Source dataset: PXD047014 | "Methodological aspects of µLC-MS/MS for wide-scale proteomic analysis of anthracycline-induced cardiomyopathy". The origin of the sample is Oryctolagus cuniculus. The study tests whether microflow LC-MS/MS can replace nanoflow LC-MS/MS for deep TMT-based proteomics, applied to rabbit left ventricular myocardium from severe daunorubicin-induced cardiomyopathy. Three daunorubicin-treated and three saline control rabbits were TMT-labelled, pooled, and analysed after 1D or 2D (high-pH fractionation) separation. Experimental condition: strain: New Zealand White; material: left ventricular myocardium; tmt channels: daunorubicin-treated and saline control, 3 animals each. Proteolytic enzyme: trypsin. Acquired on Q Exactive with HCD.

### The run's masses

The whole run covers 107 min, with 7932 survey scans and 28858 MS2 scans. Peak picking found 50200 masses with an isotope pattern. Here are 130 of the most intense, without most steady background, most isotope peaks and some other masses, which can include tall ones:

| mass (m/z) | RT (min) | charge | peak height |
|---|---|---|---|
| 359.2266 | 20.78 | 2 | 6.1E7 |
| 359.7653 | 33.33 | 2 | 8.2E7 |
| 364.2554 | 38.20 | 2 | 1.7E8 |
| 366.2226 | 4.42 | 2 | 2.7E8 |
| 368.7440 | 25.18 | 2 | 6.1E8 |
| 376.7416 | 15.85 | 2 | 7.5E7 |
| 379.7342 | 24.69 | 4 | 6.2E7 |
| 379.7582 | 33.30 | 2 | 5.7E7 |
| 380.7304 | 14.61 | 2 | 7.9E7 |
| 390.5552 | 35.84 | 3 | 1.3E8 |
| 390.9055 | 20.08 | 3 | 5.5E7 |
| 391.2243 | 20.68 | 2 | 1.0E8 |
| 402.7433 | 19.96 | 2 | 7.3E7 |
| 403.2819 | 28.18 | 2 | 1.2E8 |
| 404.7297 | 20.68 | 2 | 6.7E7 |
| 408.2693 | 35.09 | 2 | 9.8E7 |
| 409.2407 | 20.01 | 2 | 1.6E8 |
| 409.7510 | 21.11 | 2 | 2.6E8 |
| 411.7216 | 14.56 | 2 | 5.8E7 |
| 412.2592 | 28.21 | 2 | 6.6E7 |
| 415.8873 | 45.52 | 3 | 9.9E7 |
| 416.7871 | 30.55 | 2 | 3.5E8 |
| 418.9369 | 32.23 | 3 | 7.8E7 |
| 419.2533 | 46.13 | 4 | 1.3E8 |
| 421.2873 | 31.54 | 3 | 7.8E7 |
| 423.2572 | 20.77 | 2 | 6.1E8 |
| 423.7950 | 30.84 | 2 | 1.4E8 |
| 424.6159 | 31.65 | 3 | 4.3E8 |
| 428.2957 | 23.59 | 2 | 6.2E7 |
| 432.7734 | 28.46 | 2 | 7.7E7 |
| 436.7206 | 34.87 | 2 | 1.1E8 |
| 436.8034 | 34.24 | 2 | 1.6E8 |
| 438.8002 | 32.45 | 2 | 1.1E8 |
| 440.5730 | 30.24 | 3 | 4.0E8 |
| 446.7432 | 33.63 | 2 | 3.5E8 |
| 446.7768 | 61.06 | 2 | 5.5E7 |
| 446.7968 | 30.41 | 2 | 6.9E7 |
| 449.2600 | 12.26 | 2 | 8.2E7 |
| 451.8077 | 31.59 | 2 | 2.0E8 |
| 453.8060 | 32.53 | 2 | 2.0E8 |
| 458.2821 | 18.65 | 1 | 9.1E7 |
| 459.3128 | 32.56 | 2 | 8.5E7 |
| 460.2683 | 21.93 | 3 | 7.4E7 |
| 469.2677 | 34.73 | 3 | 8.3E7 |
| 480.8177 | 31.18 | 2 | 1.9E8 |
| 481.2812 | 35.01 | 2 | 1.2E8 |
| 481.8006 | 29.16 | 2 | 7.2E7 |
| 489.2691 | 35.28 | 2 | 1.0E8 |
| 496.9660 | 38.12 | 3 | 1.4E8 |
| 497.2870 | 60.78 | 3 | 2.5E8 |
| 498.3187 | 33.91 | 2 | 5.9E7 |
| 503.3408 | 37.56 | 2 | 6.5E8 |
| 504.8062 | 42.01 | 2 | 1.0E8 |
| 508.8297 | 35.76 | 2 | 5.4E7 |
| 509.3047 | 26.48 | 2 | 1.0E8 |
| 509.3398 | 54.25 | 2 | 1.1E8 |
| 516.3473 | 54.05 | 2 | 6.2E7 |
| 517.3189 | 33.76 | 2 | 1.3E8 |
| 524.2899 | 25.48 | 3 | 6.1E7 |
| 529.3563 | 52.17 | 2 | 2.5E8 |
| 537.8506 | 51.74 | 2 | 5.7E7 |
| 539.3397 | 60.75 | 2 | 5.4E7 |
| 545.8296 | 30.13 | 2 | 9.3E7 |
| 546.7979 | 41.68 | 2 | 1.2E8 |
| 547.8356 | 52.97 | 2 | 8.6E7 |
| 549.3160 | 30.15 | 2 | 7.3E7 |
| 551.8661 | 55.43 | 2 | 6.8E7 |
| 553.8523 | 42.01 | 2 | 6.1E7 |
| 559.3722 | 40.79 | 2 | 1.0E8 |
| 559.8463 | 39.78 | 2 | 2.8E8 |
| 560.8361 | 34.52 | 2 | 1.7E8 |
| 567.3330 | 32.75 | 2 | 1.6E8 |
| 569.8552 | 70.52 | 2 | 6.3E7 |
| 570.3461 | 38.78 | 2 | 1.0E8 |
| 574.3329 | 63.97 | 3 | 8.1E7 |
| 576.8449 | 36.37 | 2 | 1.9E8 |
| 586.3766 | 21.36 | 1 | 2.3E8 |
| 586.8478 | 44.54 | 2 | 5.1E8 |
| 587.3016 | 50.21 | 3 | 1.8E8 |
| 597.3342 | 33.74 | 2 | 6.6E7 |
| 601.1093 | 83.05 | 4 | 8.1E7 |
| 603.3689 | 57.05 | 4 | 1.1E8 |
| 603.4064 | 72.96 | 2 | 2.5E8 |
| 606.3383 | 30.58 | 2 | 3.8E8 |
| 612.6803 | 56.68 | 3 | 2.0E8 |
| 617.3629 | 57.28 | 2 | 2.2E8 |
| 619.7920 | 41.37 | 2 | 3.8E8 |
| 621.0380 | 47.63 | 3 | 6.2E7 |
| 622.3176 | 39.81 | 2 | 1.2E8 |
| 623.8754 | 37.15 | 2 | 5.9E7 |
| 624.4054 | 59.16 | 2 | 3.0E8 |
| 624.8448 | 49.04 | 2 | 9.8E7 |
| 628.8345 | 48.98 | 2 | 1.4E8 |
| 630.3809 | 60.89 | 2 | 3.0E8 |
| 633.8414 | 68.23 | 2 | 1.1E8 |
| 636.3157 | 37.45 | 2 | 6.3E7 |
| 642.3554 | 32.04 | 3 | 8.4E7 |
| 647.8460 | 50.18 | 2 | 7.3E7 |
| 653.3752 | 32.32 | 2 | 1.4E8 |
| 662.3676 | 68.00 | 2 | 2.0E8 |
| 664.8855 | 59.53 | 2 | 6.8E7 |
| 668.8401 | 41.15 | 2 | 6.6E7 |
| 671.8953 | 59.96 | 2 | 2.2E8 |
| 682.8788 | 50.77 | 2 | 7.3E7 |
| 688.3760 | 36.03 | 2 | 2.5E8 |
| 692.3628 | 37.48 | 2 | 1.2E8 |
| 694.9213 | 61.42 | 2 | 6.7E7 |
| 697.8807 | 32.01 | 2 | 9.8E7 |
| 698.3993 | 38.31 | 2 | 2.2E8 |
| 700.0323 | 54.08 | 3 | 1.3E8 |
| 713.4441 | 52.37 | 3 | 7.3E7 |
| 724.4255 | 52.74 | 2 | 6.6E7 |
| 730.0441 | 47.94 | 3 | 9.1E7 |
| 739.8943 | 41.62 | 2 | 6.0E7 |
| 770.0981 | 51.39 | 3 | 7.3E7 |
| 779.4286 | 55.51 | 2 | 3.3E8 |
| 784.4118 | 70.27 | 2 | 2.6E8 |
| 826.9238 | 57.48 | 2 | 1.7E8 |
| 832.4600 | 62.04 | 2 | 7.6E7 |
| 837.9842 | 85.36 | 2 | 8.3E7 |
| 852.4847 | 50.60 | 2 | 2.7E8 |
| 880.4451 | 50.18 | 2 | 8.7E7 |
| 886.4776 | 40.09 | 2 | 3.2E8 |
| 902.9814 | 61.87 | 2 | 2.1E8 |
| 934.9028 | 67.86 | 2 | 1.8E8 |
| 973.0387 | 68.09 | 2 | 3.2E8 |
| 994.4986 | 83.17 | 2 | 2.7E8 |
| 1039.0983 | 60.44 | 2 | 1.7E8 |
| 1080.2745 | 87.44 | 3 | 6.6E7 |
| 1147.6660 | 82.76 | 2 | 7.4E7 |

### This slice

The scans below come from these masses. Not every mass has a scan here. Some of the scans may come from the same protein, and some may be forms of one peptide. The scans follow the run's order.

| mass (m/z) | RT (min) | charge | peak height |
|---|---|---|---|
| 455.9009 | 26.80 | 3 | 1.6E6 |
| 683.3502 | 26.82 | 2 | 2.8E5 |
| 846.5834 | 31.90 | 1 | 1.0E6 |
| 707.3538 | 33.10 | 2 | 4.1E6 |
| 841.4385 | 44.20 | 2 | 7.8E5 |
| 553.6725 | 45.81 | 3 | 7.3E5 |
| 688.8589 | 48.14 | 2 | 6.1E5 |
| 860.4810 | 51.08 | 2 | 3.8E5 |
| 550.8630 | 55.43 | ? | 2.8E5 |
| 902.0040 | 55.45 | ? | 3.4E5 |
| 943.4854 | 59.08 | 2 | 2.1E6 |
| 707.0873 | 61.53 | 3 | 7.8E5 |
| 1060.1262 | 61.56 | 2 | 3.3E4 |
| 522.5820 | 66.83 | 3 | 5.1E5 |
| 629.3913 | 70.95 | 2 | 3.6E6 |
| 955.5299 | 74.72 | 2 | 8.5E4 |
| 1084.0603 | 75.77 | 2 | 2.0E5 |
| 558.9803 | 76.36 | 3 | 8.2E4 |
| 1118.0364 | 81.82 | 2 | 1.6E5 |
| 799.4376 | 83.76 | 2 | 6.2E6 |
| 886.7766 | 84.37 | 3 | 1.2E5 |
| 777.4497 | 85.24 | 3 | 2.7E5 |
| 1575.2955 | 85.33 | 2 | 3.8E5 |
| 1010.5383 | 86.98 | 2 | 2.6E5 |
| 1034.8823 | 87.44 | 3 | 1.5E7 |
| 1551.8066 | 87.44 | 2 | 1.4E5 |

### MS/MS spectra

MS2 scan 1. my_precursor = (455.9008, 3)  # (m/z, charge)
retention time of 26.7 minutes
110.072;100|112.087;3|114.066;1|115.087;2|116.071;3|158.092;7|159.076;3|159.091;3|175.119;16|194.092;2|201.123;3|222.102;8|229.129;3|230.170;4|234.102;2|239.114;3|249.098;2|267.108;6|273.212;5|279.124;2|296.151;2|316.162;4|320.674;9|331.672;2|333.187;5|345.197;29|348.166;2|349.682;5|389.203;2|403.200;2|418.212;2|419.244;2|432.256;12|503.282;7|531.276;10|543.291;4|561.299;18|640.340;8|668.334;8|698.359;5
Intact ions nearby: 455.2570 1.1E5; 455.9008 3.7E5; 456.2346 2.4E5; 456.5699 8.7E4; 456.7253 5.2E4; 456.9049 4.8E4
Matched peaks:
y1: 175.119
y3: 333.187
y4: 432.256
y5: 561.299
y6: 698.359
y6^2+: 349.682
y7^2+: 418.212
b1: 345.197
b2: 531.276
b3: 668.334
b4^2+: 403.200
y1-NH3: 158.092
y2-NH3: 229.129
y3-NH3: 316.162
y5-H2O: 543.291
a2: 503.282
a3: 640.340
int(SA): 159.076
int(HE-CO): 239.114
int(HE-H2O): 249.098
int(HE): 267.108
immonium H: 110.072
immonium R-NH3: 112.087
immonium W: 159.091
whole tag: 230.170
Best match: [TMT6plex]-DWHHEVSAR
Assignment confidence: 0.99
Next best: nothing close

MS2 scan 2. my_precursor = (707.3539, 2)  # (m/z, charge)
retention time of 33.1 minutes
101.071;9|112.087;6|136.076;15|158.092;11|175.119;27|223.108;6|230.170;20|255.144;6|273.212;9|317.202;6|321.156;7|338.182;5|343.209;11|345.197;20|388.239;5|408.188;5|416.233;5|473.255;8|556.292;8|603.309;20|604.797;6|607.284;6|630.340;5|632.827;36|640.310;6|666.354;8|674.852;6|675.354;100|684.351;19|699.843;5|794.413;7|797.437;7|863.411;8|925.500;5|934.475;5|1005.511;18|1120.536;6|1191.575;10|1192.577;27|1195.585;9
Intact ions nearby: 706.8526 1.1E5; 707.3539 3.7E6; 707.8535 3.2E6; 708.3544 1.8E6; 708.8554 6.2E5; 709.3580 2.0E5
Matched peaks:
y1: 175.119
y2: 338.182
y5: 666.354
y6: 794.413
b1: 345.197
b2: 416.233
b3: 473.255
y1-NH3: 158.092
y2-NH3: 321.156
y3-NH3: 408.188
y8-CH4SO: 934.475
y9-CH4SO: 1005.511
b4-CH4SO: 556.292
b5-CH4SO: 684.351
b6-CH4SO: 797.437
a1: 317.202
a2: 388.239
precursor-CH4SO^2+: 675.354
immonium Q: 101.071
immonium R-NH3: 112.087
immonium Y: 136.076
whole tag: 230.170
Best match: [TMT6plex]-DAGM[Oxidation]QLQSYR
Assignment confidence: 0.99
Next best: nothing close

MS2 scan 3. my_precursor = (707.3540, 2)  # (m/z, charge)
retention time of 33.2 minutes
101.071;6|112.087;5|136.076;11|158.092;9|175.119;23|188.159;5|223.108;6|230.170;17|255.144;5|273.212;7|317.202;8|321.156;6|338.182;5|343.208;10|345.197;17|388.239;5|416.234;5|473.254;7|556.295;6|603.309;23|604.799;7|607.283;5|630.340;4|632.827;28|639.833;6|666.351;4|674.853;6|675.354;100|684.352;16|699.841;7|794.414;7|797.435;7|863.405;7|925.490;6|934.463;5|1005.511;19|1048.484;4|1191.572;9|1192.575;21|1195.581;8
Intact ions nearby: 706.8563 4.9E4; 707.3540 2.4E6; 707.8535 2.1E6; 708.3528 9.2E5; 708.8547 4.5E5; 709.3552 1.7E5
Same precursor as scan 2 and at about the same time. Shared peaks include that scan's b1, b2, b3, y1, y2, y5 and y6.
Matched peaks:
y1: 175.119
y2: 338.182
y5: 666.351
y6: 794.414
b1: 345.197
b2: 416.234
b3: 473.254
y1-NH3: 158.092
y2-NH3: 321.156
y9-CH4SO: 1005.511
b4-CH4SO: 556.295
b5-CH4SO: 684.352
b6-CH4SO: 797.435
b7-CH4SO: 925.490
a1: 317.202
a2: 388.239
precursor-CH4SO^2+: 675.354
immonium Q: 101.071
immonium R-NH3: 112.087
immonium Y: 136.076
whole tag: 230.170
Best match: [TMT6plex]-DAGM[Oxidation]QLQSYR
Assignment confidence: 0.99
Next best: nothing close

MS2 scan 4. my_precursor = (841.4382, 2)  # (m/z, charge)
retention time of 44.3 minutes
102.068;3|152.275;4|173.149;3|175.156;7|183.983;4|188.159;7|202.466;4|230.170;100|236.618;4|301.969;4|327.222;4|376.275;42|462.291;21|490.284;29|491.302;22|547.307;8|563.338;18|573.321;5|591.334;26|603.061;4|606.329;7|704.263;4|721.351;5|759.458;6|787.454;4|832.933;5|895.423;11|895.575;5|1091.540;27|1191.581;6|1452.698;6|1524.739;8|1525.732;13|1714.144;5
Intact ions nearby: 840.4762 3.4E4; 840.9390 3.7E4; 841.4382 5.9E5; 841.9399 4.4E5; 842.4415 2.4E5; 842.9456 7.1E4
Matched peaks:
y1: 376.275
y2: 491.302
y3: 606.329
y4: 721.351
y6: 895.423
y8: 1091.540
b1: 327.222
b2: 490.284
b3: 591.334
b5: 787.454
b9: 1191.581
b3-H2O: 573.321
a2: 462.291
a3: 563.338
a5: 759.458
whole tag: 230.170
Best match: [TMT6plex]-PYTPVSSDDDK[TMT6plex]
Assignment confidence: 0.99
Next best: nothing close

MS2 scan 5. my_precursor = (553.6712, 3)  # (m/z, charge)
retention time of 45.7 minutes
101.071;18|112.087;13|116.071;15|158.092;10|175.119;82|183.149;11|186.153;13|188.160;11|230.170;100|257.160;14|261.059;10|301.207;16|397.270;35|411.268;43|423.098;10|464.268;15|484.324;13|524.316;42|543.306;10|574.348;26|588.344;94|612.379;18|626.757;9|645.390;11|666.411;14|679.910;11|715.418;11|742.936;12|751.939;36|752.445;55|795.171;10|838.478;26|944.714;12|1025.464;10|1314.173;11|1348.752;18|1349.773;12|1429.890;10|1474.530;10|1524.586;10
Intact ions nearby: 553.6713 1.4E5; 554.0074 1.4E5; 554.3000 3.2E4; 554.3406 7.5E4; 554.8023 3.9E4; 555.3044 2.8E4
Matched peaks:
y1: 175.119
y4: 484.324
y5: 612.379
y7: 838.478
b1: 301.207
b2: 464.268
b3^2+: 411.268
b5^2+: 524.316
b6^2+: 588.344
y1-NH3: 158.092
y2-NH3: 257.160
immonium Q: 101.071
immonium R-NH3: 112.087
whole tag: 230.170
Best match: [TMT6plex]-AYK[TMT6plex]PEQPLVR
Assignment confidence: 0.99
Next best: nothing close

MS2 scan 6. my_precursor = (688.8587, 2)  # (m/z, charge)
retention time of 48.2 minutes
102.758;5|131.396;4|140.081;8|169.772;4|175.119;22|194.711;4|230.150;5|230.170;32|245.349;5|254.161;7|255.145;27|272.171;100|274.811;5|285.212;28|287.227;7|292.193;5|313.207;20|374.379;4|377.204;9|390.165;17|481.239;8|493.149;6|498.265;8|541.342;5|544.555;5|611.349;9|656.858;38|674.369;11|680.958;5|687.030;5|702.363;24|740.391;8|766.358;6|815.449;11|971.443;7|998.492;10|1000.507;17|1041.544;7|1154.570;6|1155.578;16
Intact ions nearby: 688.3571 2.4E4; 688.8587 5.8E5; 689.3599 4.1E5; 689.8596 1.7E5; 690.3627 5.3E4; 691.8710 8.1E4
Matched peaks:
y1: 175.119
y2: 272.171
y4: 498.265
y5: 611.349
y6: 740.391
y8: 1000.507
b1: 377.204
b4: 766.358
y2-H2O: 254.161
y2-NH3: 255.145
y4-NH3: 481.239
b4-CH4SO: 702.363
b5-CH4SO: 815.449
b7-CH4SO: 1041.544
precursor-CH4SO^2+: 656.858
int(PYE): 390.165
whole tag: 230.170
Best match: [TMT6plex]-M[Oxidation]PYEIPEPR
Assignment confidence: 0.99
Next best: nothing close

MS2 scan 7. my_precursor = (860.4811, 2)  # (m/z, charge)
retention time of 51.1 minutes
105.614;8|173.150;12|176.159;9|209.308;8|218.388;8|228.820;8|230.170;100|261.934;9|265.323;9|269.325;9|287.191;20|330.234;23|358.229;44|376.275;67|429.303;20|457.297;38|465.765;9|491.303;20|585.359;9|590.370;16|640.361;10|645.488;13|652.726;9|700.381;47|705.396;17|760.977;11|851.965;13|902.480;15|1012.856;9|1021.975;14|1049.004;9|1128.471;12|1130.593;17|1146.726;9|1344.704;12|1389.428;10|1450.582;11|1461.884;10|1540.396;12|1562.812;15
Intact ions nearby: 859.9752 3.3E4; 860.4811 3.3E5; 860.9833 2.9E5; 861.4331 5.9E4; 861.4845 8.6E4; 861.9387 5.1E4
Matched peaks:
y1: 376.275
y2: 491.303
y3: 590.370
y4: 705.396
b1: 287.191
b2: 358.229
b3: 457.297
b4: 585.359
b5: 700.381
b7: 902.480
b9: 1130.593
a2: 330.234
a3: 429.303
precursor-NH3^2+: 851.965
whole tag: 230.170
Best match: [TMT6plex]-GAVQDTTLDVDK[TMT6plex]
Assignment confidence: 0.99
Next best: nothing close

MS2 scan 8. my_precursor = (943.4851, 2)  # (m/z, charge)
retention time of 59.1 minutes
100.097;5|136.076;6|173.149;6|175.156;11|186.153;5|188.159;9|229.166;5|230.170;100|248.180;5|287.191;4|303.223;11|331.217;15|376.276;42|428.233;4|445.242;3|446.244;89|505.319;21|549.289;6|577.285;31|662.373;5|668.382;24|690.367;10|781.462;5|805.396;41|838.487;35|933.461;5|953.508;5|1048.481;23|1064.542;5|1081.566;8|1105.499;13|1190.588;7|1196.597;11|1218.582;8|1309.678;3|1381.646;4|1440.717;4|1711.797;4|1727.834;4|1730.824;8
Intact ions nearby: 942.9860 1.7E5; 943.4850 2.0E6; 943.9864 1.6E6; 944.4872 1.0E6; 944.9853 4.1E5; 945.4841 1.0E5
Matched peaks:
y1: 376.276
y2: 505.319
y3: 668.382
y4: 781.462
y5: 838.487
y6: 953.508
y7: 1081.566
y8: 1196.597
y9: 1309.678
y10: 1440.717
b1: 331.217
b2: 446.244
b3: 577.285
b4: 690.367
b5: 805.396
b6: 933.461
b7: 1048.481
b8: 1105.499
b9: 1218.582
b10: 1381.646
y7-NH3: 1064.542
b2-H2O: 428.233
a1: 303.223
a3: 549.289
a4: 662.373
a9: 1190.588
immonium Y: 136.076
whole tag: 230.170
Best match: [TMT6plex]-TDMIDQDGLYEK[TMT6plex]
Assignment confidence: 0.99
Next best: nothing close

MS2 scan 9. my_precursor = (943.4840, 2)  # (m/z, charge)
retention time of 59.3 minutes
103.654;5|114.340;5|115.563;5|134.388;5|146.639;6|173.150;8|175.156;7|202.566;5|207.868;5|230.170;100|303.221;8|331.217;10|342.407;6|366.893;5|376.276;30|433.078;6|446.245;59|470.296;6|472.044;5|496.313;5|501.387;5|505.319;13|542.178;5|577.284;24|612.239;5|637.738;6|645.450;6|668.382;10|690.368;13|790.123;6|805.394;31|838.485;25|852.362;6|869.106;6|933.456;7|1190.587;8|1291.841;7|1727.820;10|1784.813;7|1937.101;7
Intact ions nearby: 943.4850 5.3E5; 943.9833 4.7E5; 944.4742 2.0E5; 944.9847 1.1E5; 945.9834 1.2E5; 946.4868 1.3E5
The same precursor as scan 8 and at about the same time. Shared peaks include scan 8's b3, b4, b5, b6, y1, y2, y3 and y5.
Matched peaks:
y1: 376.276
y2: 505.319
y3: 668.382
y5: 838.485
b1: 331.217
b2: 446.245
b3: 577.284
b4: 690.368
b5: 805.394
b6: 933.456
a1: 303.221
whole tag: 230.170
Best match: [TMT6plex]-TDMIDQDGLYEK[TMT6plex]
Assignment confidence: 0.99
Next best: nothing close

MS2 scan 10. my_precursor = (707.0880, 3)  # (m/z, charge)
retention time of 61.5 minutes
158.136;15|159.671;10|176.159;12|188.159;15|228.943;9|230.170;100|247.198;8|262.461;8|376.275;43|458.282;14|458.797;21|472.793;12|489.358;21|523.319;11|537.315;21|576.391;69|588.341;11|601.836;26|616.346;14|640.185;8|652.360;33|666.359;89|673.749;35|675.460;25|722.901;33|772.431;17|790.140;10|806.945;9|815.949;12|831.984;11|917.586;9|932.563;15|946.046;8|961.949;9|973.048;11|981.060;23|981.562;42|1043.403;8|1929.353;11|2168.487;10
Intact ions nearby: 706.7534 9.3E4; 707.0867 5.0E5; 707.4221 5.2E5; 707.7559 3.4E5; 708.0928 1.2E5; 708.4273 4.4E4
Matched peaks:
y1: 376.275
y2: 489.358
y3: 576.391
y4: 675.460
b9^2+: 666.359
b10^2+: 722.901
b11^2+: 772.431
b12^2+: 815.949
b12-H2O^2+: 806.945
whole tag: 230.170
Best match: [TMT6plex]-TQRDGFHIFIVSIK[TMT6plex]
Assignment confidence: 0.90
Next best: nothing close

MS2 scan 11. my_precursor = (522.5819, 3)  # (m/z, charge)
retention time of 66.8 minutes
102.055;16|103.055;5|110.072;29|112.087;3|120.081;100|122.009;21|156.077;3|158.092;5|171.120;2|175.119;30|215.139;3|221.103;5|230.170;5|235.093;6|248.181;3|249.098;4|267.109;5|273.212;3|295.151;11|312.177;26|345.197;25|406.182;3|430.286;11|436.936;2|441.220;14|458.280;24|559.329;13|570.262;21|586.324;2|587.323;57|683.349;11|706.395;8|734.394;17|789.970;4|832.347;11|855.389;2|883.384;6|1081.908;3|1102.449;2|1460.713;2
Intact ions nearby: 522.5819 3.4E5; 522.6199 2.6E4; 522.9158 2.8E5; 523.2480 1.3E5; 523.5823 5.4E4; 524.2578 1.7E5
Matched peaks:
y1: 175.119
y2: 312.177
y3: 441.220
y4: 570.262
y5: 683.349
y6: 832.347
b1: 345.197
b2: 458.280
b3: 587.323
b4: 734.394
b5: 883.384
y1-NH3: 158.092
y2-NH3: 295.151
a2: 430.286
a3: 559.329
a4: 706.395
a5: 855.389
int(EH-H2O): 249.098
int(EH): 267.109
immonium E: 102.055
immonium H: 110.072
immonium R-NH3: 112.087
immonium F: 120.081
whole tag: 230.170
Best match: [TMT6plex]-DLEFC[Methylthio]LEEHR
Assignment confidence: 0.99
Next best: nothing close

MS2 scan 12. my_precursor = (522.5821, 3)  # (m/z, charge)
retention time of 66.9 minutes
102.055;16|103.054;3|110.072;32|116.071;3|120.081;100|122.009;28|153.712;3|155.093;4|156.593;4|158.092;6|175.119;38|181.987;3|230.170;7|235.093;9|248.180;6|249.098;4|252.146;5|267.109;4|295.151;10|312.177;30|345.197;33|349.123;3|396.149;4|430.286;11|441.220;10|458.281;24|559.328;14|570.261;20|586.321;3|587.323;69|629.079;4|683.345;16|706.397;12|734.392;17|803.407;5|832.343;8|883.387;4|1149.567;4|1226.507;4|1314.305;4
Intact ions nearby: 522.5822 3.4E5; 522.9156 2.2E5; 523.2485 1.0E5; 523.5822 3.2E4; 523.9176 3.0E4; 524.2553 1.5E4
The same precursor as scan 11 and at about the same time. Shared peaks include scan 11's b4, b5, y1, y2, y3, y4, y5 and y6.
Matched peaks:
y1: 175.119
y2: 312.177
y2^2+: 156.593
y3: 441.220
y4: 570.261
y5: 683.345
y6: 832.343
b1: 345.197
b2: 458.281
b3: 587.323
b4: 734.392
b5: 883.387
y1-NH3: 158.092
y2-NH3: 295.151
a2: 430.286
a3: 559.328
a4: 706.397
int(EH-H2O): 249.098
int(EH): 267.109
int(EEH): 396.149
immonium E: 102.055
immonium H: 110.072
immonium F: 120.081
whole tag: 230.170
Best match: [TMT6plex]-DLEFC[Methylthio]LEEHR
Assignment confidence: 0.99
Next best: nothing close

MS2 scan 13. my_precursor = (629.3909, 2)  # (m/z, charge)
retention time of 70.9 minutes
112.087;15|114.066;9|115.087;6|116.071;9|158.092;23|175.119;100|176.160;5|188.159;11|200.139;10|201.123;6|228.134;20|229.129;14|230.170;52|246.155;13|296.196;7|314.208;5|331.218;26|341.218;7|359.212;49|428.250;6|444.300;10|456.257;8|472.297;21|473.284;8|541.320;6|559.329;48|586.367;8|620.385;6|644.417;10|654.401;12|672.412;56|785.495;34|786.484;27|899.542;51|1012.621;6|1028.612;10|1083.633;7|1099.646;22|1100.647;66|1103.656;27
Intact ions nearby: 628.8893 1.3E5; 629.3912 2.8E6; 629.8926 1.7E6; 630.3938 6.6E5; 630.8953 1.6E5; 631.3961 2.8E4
Matched peaks:
y1: 175.119
y2: 246.155
y4: 473.284
y5: 586.367
y7: 786.484
b1: 359.212
b2: 472.297
b3: 559.329
b4: 672.412
b5: 785.495
b6: 899.542
b7: 1012.621
y1-NH3: 158.092
y2-NH3: 229.129
y4-NH3: 456.257
b3-H2O: 541.320
b4-H2O: 654.401
a1: 331.218
a2: 444.300
a4: 644.417
precursor-H2O^2+: 620.385
int(LN-CO): 200.139
int(IS): 201.123
int(LN): 228.134
int(ISI-H2O): 296.196
int(ISI): 314.208
int(ILN): 341.218
int(SILN): 428.250
immonium R-NH3: 112.087
whole tag: 230.170
Best match: [TMT6plex]-EISILNIAR
Assignment confidence: 0.99
Next best: nothing close

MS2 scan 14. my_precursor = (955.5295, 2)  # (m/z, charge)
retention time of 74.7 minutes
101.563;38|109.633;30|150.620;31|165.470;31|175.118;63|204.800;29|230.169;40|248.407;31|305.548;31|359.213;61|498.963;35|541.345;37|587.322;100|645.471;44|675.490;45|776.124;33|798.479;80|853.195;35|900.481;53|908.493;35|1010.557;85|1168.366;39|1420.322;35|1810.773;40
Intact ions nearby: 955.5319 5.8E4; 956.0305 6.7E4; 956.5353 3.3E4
Matched peaks:
y1: 175.118
y5: 541.345
y8: 798.479
y10: 1010.557
b1: 359.213
b3: 587.322
b6: 900.481
whole tag: 230.169
Best match: [TMT6plex]-ELDVVDPDGSIPVGLR
Assignment confidence: 0.90
Next best: nothing close

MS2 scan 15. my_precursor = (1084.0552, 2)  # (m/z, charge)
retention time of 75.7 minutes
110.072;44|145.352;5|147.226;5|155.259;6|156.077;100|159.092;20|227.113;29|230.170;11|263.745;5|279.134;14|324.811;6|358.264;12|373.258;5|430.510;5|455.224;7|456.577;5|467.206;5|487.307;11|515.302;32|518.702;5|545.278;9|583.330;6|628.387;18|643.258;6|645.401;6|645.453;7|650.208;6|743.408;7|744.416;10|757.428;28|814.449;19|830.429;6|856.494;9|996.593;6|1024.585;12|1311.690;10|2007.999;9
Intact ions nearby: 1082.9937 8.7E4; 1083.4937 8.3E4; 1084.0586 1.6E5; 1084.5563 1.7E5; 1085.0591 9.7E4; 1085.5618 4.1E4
Matched peaks:
y1: 156.077
y2: 227.113
y4: 455.224
b3: 515.302
b4: 628.387
b5: 757.428
b6: 814.449
b8: 1024.585
b11: 1311.690
a2: 358.264
a3: 487.307
a8: 996.593
immonium H: 110.072
immonium W: 159.092
whole tag: 230.170
Best match: [TMT6plex]-GVEIEGPLSAETNWDIAH
Assignment confidence: 0.90
Next best: nothing close

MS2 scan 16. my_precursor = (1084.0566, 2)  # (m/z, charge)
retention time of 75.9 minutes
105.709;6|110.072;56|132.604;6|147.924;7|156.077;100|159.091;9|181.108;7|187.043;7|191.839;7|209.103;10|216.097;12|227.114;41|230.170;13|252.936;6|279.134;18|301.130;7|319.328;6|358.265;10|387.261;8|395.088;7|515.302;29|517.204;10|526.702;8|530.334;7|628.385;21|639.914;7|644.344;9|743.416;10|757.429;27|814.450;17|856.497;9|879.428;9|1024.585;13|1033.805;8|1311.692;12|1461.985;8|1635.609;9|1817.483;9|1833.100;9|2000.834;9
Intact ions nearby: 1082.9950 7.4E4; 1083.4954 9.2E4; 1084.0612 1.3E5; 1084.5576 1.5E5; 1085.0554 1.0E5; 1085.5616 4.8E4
Same precursor as scan 15 and at about the same time. Recurring here: that scan's b3, b4, b5, b6, b8, b11, y1 and y2.
Matched peaks:
y1: 156.077
y2: 227.114
b3: 515.302
b4: 628.385
b5: 757.429
b6: 814.450
b8: 1024.585
b11: 1311.692
y2-H2O: 209.103
a2: 358.265
int(TN): 216.097
int(NW): 301.130
int(TNWD): 517.204
immonium H: 110.072
immonium W: 159.091
whole tag: 230.170
Best match: [TMT6plex]-GVEIEGPLSAETNWDIAH
Assignment confidence: 0.85
Next best: nothing close

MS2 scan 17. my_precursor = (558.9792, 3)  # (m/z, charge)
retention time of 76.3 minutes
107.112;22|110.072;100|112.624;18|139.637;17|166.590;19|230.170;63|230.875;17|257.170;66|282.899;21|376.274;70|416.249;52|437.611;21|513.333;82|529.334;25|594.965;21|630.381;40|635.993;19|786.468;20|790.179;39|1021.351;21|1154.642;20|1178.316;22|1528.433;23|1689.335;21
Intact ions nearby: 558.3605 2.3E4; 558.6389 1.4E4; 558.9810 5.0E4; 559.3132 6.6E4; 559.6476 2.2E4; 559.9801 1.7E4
Matched peaks:
y1: 376.274
y2: 513.333
y2^2+: 257.170
b1: 416.249
b2: 529.334
b3: 630.381
b5: 786.468
immonium H: 110.072
whole tag: 230.170
Best match: [TMT6plex]-WITVGNC[Methylthio]LHK[TMT6plex]
Assignment confidence: 0.99
Next best: nothing close

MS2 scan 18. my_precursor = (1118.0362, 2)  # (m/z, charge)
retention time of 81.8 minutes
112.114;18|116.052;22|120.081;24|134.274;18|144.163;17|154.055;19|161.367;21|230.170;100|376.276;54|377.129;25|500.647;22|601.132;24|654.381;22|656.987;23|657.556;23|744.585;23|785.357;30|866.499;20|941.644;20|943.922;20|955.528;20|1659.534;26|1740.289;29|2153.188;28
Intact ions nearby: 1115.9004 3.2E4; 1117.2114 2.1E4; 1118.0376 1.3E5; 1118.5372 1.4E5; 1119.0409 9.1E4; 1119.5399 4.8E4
Matched peaks: -
Best match: no reliable match

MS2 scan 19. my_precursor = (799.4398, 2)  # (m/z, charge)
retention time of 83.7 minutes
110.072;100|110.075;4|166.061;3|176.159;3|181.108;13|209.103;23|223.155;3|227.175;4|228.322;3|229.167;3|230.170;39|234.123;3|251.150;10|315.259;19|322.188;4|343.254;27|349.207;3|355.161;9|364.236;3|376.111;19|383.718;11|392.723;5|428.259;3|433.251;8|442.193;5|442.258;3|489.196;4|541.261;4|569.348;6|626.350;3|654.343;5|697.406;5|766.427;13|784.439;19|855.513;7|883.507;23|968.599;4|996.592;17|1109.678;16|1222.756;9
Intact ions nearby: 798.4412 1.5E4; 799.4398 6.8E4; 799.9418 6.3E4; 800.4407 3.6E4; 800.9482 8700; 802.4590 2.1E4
Matched peaks:
y3: 376.111
y4: 489.196
b1: 343.254
b3: 569.348
b4: 697.406
b5: 784.439
b6: 883.507
b7: 996.592
b8: 1109.678
b9: 1222.756
b5-H2O: 766.427
a1: 315.259
a6: 855.513
a7: 968.599
int(HA-CO): 181.108
int(HA): 209.103
int(LH-CO): 223.155
int(LL): 227.175
int(LH): 251.150
int(LHA): 322.188
int(PEQ): 355.161
int(LLH): 364.236
int(PEQS): 442.193
int(PEQSV): 541.261
int(PEQSVL): 654.343
immonium H: 110.072
whole tag: 230.170
Best match: [TMT6plex]-IPEQSVLLLHAC[Methylthio]
Assignment confidence: 0.99
Next best: nothing close

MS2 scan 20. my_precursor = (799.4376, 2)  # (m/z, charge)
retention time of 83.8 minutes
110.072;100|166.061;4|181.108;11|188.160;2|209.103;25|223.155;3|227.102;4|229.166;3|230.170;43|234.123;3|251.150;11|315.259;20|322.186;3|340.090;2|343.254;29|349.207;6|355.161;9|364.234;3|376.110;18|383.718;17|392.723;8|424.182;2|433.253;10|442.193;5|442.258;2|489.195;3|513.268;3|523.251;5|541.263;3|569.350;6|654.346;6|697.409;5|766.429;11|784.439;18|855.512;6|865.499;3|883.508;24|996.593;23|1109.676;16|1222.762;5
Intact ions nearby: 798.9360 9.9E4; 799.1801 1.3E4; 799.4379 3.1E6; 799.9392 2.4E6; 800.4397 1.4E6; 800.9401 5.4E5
Same precursor as scan 19 and at about the same time. Shared peaks include scan 19's b4, b5, b6, b7, b8, b9, y3 and y4.
Matched peaks:
y3: 376.110
y4: 489.195
b1: 343.254
b3: 569.350
b4: 697.409
b5: 784.439
b6: 883.508
b7: 996.593
b8: 1109.676
b9: 1222.762
b5-H2O: 766.429
b6-H2O: 865.499
a1: 315.259
a6: 855.512
int(HA-CO): 181.108
int(HA): 209.103
int(LH-CO): 223.155
int(PE): 227.102
int(LH): 251.150
int(LHA): 322.186
int(PEQ): 355.161
int(LLH): 364.234
int(PEQS): 442.193
int(PEQSV): 541.263
int(PEQSVL): 654.346
immonium H: 110.072
whole tag: 230.170
Best match: [TMT6plex]-IPEQSVLLLHAC[Methylthio]
Assignment confidence: 0.99
Next best: nothing close

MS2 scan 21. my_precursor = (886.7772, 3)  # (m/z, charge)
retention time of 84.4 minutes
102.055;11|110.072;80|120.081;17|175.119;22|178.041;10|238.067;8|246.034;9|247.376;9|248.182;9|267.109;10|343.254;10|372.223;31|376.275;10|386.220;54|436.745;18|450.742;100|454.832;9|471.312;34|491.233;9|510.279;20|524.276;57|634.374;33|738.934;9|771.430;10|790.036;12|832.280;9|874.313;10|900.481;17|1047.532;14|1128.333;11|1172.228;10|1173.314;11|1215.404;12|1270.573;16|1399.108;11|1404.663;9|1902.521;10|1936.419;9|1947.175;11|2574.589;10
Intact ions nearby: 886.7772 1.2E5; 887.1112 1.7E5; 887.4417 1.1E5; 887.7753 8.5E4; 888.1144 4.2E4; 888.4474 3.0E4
Matched peaks:
y1: 175.119
y11: 1270.573
b1: 343.254
b2: 471.312
b3: 634.374
b4: 771.430
b4^2+: 386.220
b5: 900.481
b5^2+: 450.742
b6^2+: 524.276
int(HE): 267.109
immonium E: 102.055
immonium H: 110.072
immonium F: 120.081
Best match: [TMT6plex]-IQYHEFVIEGFENMPAAFMR
Assignment confidence: 0.90
Next best: nothing close

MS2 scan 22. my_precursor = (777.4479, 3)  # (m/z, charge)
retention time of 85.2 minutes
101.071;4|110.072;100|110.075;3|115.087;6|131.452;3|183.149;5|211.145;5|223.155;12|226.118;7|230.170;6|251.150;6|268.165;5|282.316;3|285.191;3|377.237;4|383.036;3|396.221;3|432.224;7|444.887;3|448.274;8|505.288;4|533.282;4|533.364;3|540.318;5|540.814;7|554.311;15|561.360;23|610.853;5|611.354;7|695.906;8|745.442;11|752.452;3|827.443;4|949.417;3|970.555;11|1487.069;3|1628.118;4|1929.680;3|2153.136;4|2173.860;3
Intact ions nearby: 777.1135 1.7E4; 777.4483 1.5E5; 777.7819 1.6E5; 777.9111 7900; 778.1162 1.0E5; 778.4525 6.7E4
Matched peaks:
y3: 432.224
y7: 827.443
b1: 377.237
b2: 448.274
b3: 561.360
b5: 745.442
b7: 970.555
b8^2+: 554.311
b9^2+: 610.853
b11^2+: 695.906
b12^2+: 752.452
a3: 533.364
int(LP-CO): 183.149
int(LP): 211.145
int(HI-CO): 223.155
int(PQ): 226.118
int(HI): 251.150
int(GLP): 268.165
int(PIGQ): 396.221
int(PIGQH): 533.282
immonium Q: 101.071
immonium H: 110.072
whole tag: 230.170
b9^2+ isotope: 611.354
Best match: [TMT6plex]-FALPSPQHILGLPIGQHIY
Assignment confidence: 0.99
Next best: nothing close

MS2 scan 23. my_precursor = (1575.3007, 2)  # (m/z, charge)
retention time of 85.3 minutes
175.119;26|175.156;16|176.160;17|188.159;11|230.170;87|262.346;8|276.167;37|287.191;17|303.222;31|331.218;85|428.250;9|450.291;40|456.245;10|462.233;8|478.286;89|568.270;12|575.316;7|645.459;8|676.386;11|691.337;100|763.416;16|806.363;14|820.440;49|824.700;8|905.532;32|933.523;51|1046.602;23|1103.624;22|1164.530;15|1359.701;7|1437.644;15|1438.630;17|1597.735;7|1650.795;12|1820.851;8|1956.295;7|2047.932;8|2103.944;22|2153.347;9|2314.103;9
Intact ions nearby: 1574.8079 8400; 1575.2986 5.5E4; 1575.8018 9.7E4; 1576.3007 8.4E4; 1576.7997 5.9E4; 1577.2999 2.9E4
Matched peaks:
y1: 175.119
y2: 276.167
y4: 462.233
y6: 691.337
y7: 806.363
y10: 1164.530
y12: 1437.644
y16: 1820.851
b1: 331.218
b2: 478.286
b4: 676.386
b5: 763.416
b6: 820.440
b7: 933.523
b8: 1046.602
b9: 1103.624
a1: 303.222
a2: 450.291
a7: 905.532
int(PTSGL): 456.245
whole tag: 230.170
Best match: [TMT6plex]-TFPTSGLLGPEGNLVSWNLMDQTGETR
Assignment confidence: 0.99
Next best: nothing close

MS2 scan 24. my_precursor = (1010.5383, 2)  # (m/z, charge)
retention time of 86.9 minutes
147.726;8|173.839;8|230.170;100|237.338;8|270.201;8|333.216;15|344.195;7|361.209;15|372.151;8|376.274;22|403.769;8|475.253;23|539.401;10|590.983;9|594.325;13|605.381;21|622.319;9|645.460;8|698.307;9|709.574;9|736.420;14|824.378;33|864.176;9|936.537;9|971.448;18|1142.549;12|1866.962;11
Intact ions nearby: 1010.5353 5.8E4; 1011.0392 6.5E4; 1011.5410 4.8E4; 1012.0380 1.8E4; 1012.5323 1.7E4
Matched peaks:
y1: 376.274
y3: 605.381
y4: 736.420
y6: 936.537
b1: 361.209
b2: 475.253
b3: 622.319
b5: 824.378
b6: 971.448
a1: 333.216
a3: 594.325
whole tag: 230.170
Best match: [TMT6plex]-MNFSDFLTVMTQK[TMT6plex]
Assignment confidence: 0.99
Next best: nothing close

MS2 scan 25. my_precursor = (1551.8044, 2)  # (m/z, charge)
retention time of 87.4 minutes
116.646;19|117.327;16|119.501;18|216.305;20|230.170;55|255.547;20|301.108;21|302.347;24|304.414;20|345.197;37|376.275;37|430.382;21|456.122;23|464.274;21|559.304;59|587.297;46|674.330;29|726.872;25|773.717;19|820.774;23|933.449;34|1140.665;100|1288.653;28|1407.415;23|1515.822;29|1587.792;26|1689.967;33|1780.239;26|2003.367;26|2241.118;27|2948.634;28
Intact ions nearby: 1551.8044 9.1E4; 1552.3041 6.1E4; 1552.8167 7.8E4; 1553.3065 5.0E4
Matched peaks:
y1: 376.275
y8: 1140.665
y11: 1515.822
b1: 345.197
b4: 587.297
b5: 674.330
b8: 933.449
b11: 1288.653
b14: 1587.792
a4: 559.304
whole tag: 230.170
Best match: [TMT6plex]-DGNASGTTLLEALDC[Methylthio]ILPPTRPTDK[TMT6plex]
Assignment confidence: 0.90
Next best: nothing close

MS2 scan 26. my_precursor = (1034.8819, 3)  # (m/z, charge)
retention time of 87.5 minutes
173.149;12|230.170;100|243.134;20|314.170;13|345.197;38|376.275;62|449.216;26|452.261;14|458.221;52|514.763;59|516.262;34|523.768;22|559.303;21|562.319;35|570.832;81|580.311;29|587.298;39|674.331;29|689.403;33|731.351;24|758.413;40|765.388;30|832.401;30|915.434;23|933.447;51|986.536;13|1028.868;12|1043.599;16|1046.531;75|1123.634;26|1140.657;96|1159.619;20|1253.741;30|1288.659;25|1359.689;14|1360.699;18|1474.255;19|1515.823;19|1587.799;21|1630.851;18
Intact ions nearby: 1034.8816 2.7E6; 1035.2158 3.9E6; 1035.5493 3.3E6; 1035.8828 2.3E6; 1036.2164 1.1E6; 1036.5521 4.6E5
The same neutral mass as scan 25, at another charge and at about the same time. The peaks in common include scan 25's b4, b5, b8, b11, b14, y1, y8 and y11.
Matched peaks:
y1: 376.275
y4: 689.403
y7: 1043.599
y8: 1140.657
y8^2+: 570.832
y9: 1253.741
y11: 1515.823
y11^2+: 758.413
y12: 1630.851
b1: 345.197
b3: 516.262
b4: 587.298
b5: 674.331
b6: 731.351
b7: 832.401
b8: 933.447
b9: 1046.531
b10: 1159.619
b11: 1288.659
b12: 1359.689
b14: 1587.799
y8-NH3: 1123.634
y8-NH3^2+: 562.319
b8-H2O: 915.434
a4: 559.303
precursor-H2O^3+: 1028.868
int(LE): 243.134
int(LEA): 314.170
int(PPTR): 452.261
whole tag: 230.170
b12 isotope: 1360.699
Best match: [TMT6plex]-DGNASGTTLLEALDC[Methylthio]ILPPTRPTDK[TMT6plex]
Assignment confidence: 0.99
Next best: nothing close

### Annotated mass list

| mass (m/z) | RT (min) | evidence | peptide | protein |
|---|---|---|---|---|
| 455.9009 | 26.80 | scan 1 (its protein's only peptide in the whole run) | [TMT6plex]-DWHHEVSAR | PDLIM5 (rests on one peptide) |
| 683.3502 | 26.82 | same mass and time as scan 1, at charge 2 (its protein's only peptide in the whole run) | [TMT6plex]-DWHHEVSAR | PDLIM5 (rests on one peptide) |
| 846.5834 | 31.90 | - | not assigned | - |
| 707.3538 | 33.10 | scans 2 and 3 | [TMT6plex]-DAGM[Oxidation]QLQSYR | GOT2 |
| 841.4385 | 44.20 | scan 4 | [TMT6plex]-PYTPVSSDDDK[TMT6plex] | CYB5R3 |
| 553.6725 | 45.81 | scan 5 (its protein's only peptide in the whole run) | [TMT6plex]-AYK[TMT6plex]PEQPLVR | LOXL2 (rests on one peptide) |
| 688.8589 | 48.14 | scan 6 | [TMT6plex]-M[Oxidation]PYEIPEPR | Titin (O97754) |
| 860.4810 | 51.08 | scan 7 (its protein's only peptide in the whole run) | [TMT6plex]-GAVQDTTLDVDK[TMT6plex] | DHRS7B (rests on one peptide) |
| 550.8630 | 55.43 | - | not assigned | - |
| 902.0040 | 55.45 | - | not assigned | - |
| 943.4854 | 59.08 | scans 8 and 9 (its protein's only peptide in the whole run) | [TMT6plex]-TDMIDQDGLYEK[TMT6plex] | PCYOX1 (rests on one peptide) |
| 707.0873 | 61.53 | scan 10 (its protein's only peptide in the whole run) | [TMT6plex]-TQRDGFHIFIVSIK[TMT6plex] | TMEM87B (rests on one peptide) |
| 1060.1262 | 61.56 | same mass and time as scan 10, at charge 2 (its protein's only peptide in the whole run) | [TMT6plex]-TQRDGFHIFIVSIK[TMT6plex] | TMEM87B (rests on one peptide) |
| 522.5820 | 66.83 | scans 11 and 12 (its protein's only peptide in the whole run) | [TMT6plex]-DLEFC[Methylthio]LEEHR | PPFIBP1 (rests on one peptide) |
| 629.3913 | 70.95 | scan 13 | [TMT6plex]-EISILNIAR | Titin (O97754) |
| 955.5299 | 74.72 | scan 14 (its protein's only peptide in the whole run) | [TMT6plex]-ELDVVDPDGSIPVGLR | LMOD1 (rests on one peptide) |
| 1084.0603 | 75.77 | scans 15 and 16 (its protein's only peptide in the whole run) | [TMT6plex]-GVEIEGPLSAETNWDIAH | PSMB4 (rests on one peptide) |
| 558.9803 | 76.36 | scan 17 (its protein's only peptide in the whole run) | [TMT6plex]-WITVGNC[Methylthio]LHK[TMT6plex] | TMEM11 (rests on one peptide) |
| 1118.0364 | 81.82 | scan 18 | not assigned | - |
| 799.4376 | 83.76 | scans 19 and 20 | [TMT6plex]-IPEQSVLLLHAC[Methylthio] | GOT2 |
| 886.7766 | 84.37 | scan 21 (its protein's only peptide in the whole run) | [TMT6plex]-IQYHEFVIEGFENMPAAFMR | PTGR1 (rests on one peptide) |
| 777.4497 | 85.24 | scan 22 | [TMT6plex]-FALPSPQHILGLPIGQHIY | CYB5R3 |
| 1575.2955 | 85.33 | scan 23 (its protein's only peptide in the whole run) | [TMT6plex]-TFPTSGLLGPEGNLVSWNLMDQTGETR | GLYAT (rests on one peptide) |
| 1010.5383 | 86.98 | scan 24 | [TMT6plex]-MNFSDFLTVMTQK[TMT6plex] | CETN2 |
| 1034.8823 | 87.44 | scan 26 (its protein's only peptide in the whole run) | [TMT6plex]-DGNASGTTLLEALDC[Methylthio]ILPPTRPTDK[TMT6plex] | EEF1A1 (rests on one peptide) |
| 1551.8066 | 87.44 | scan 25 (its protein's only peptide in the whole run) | [TMT6plex]-DGNASGTTLLEALDC[Methylthio]ILPPTRPTDK[TMT6plex] | EEF1A1 (rests on one peptide) |

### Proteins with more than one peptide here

- Scans 2, 3, 19 and 20: 2 peptides of Aspartate aminotransferase, mitochondrial (GOT2, P12345). These scans cover residues 171-180 and 201-212 of its 430 residues.
- Scans 4 and 22: 2 peptides of NADH-cytochrome b5 reductase (CYB5R3, G1T705). These scans cover residues 32-50 and 63-73 of its 271 residues.
- Scans 6 and 13: 2 peptides of Titin (O97754). These scans cover residues 86-94 and 761-769 of its 775 residues.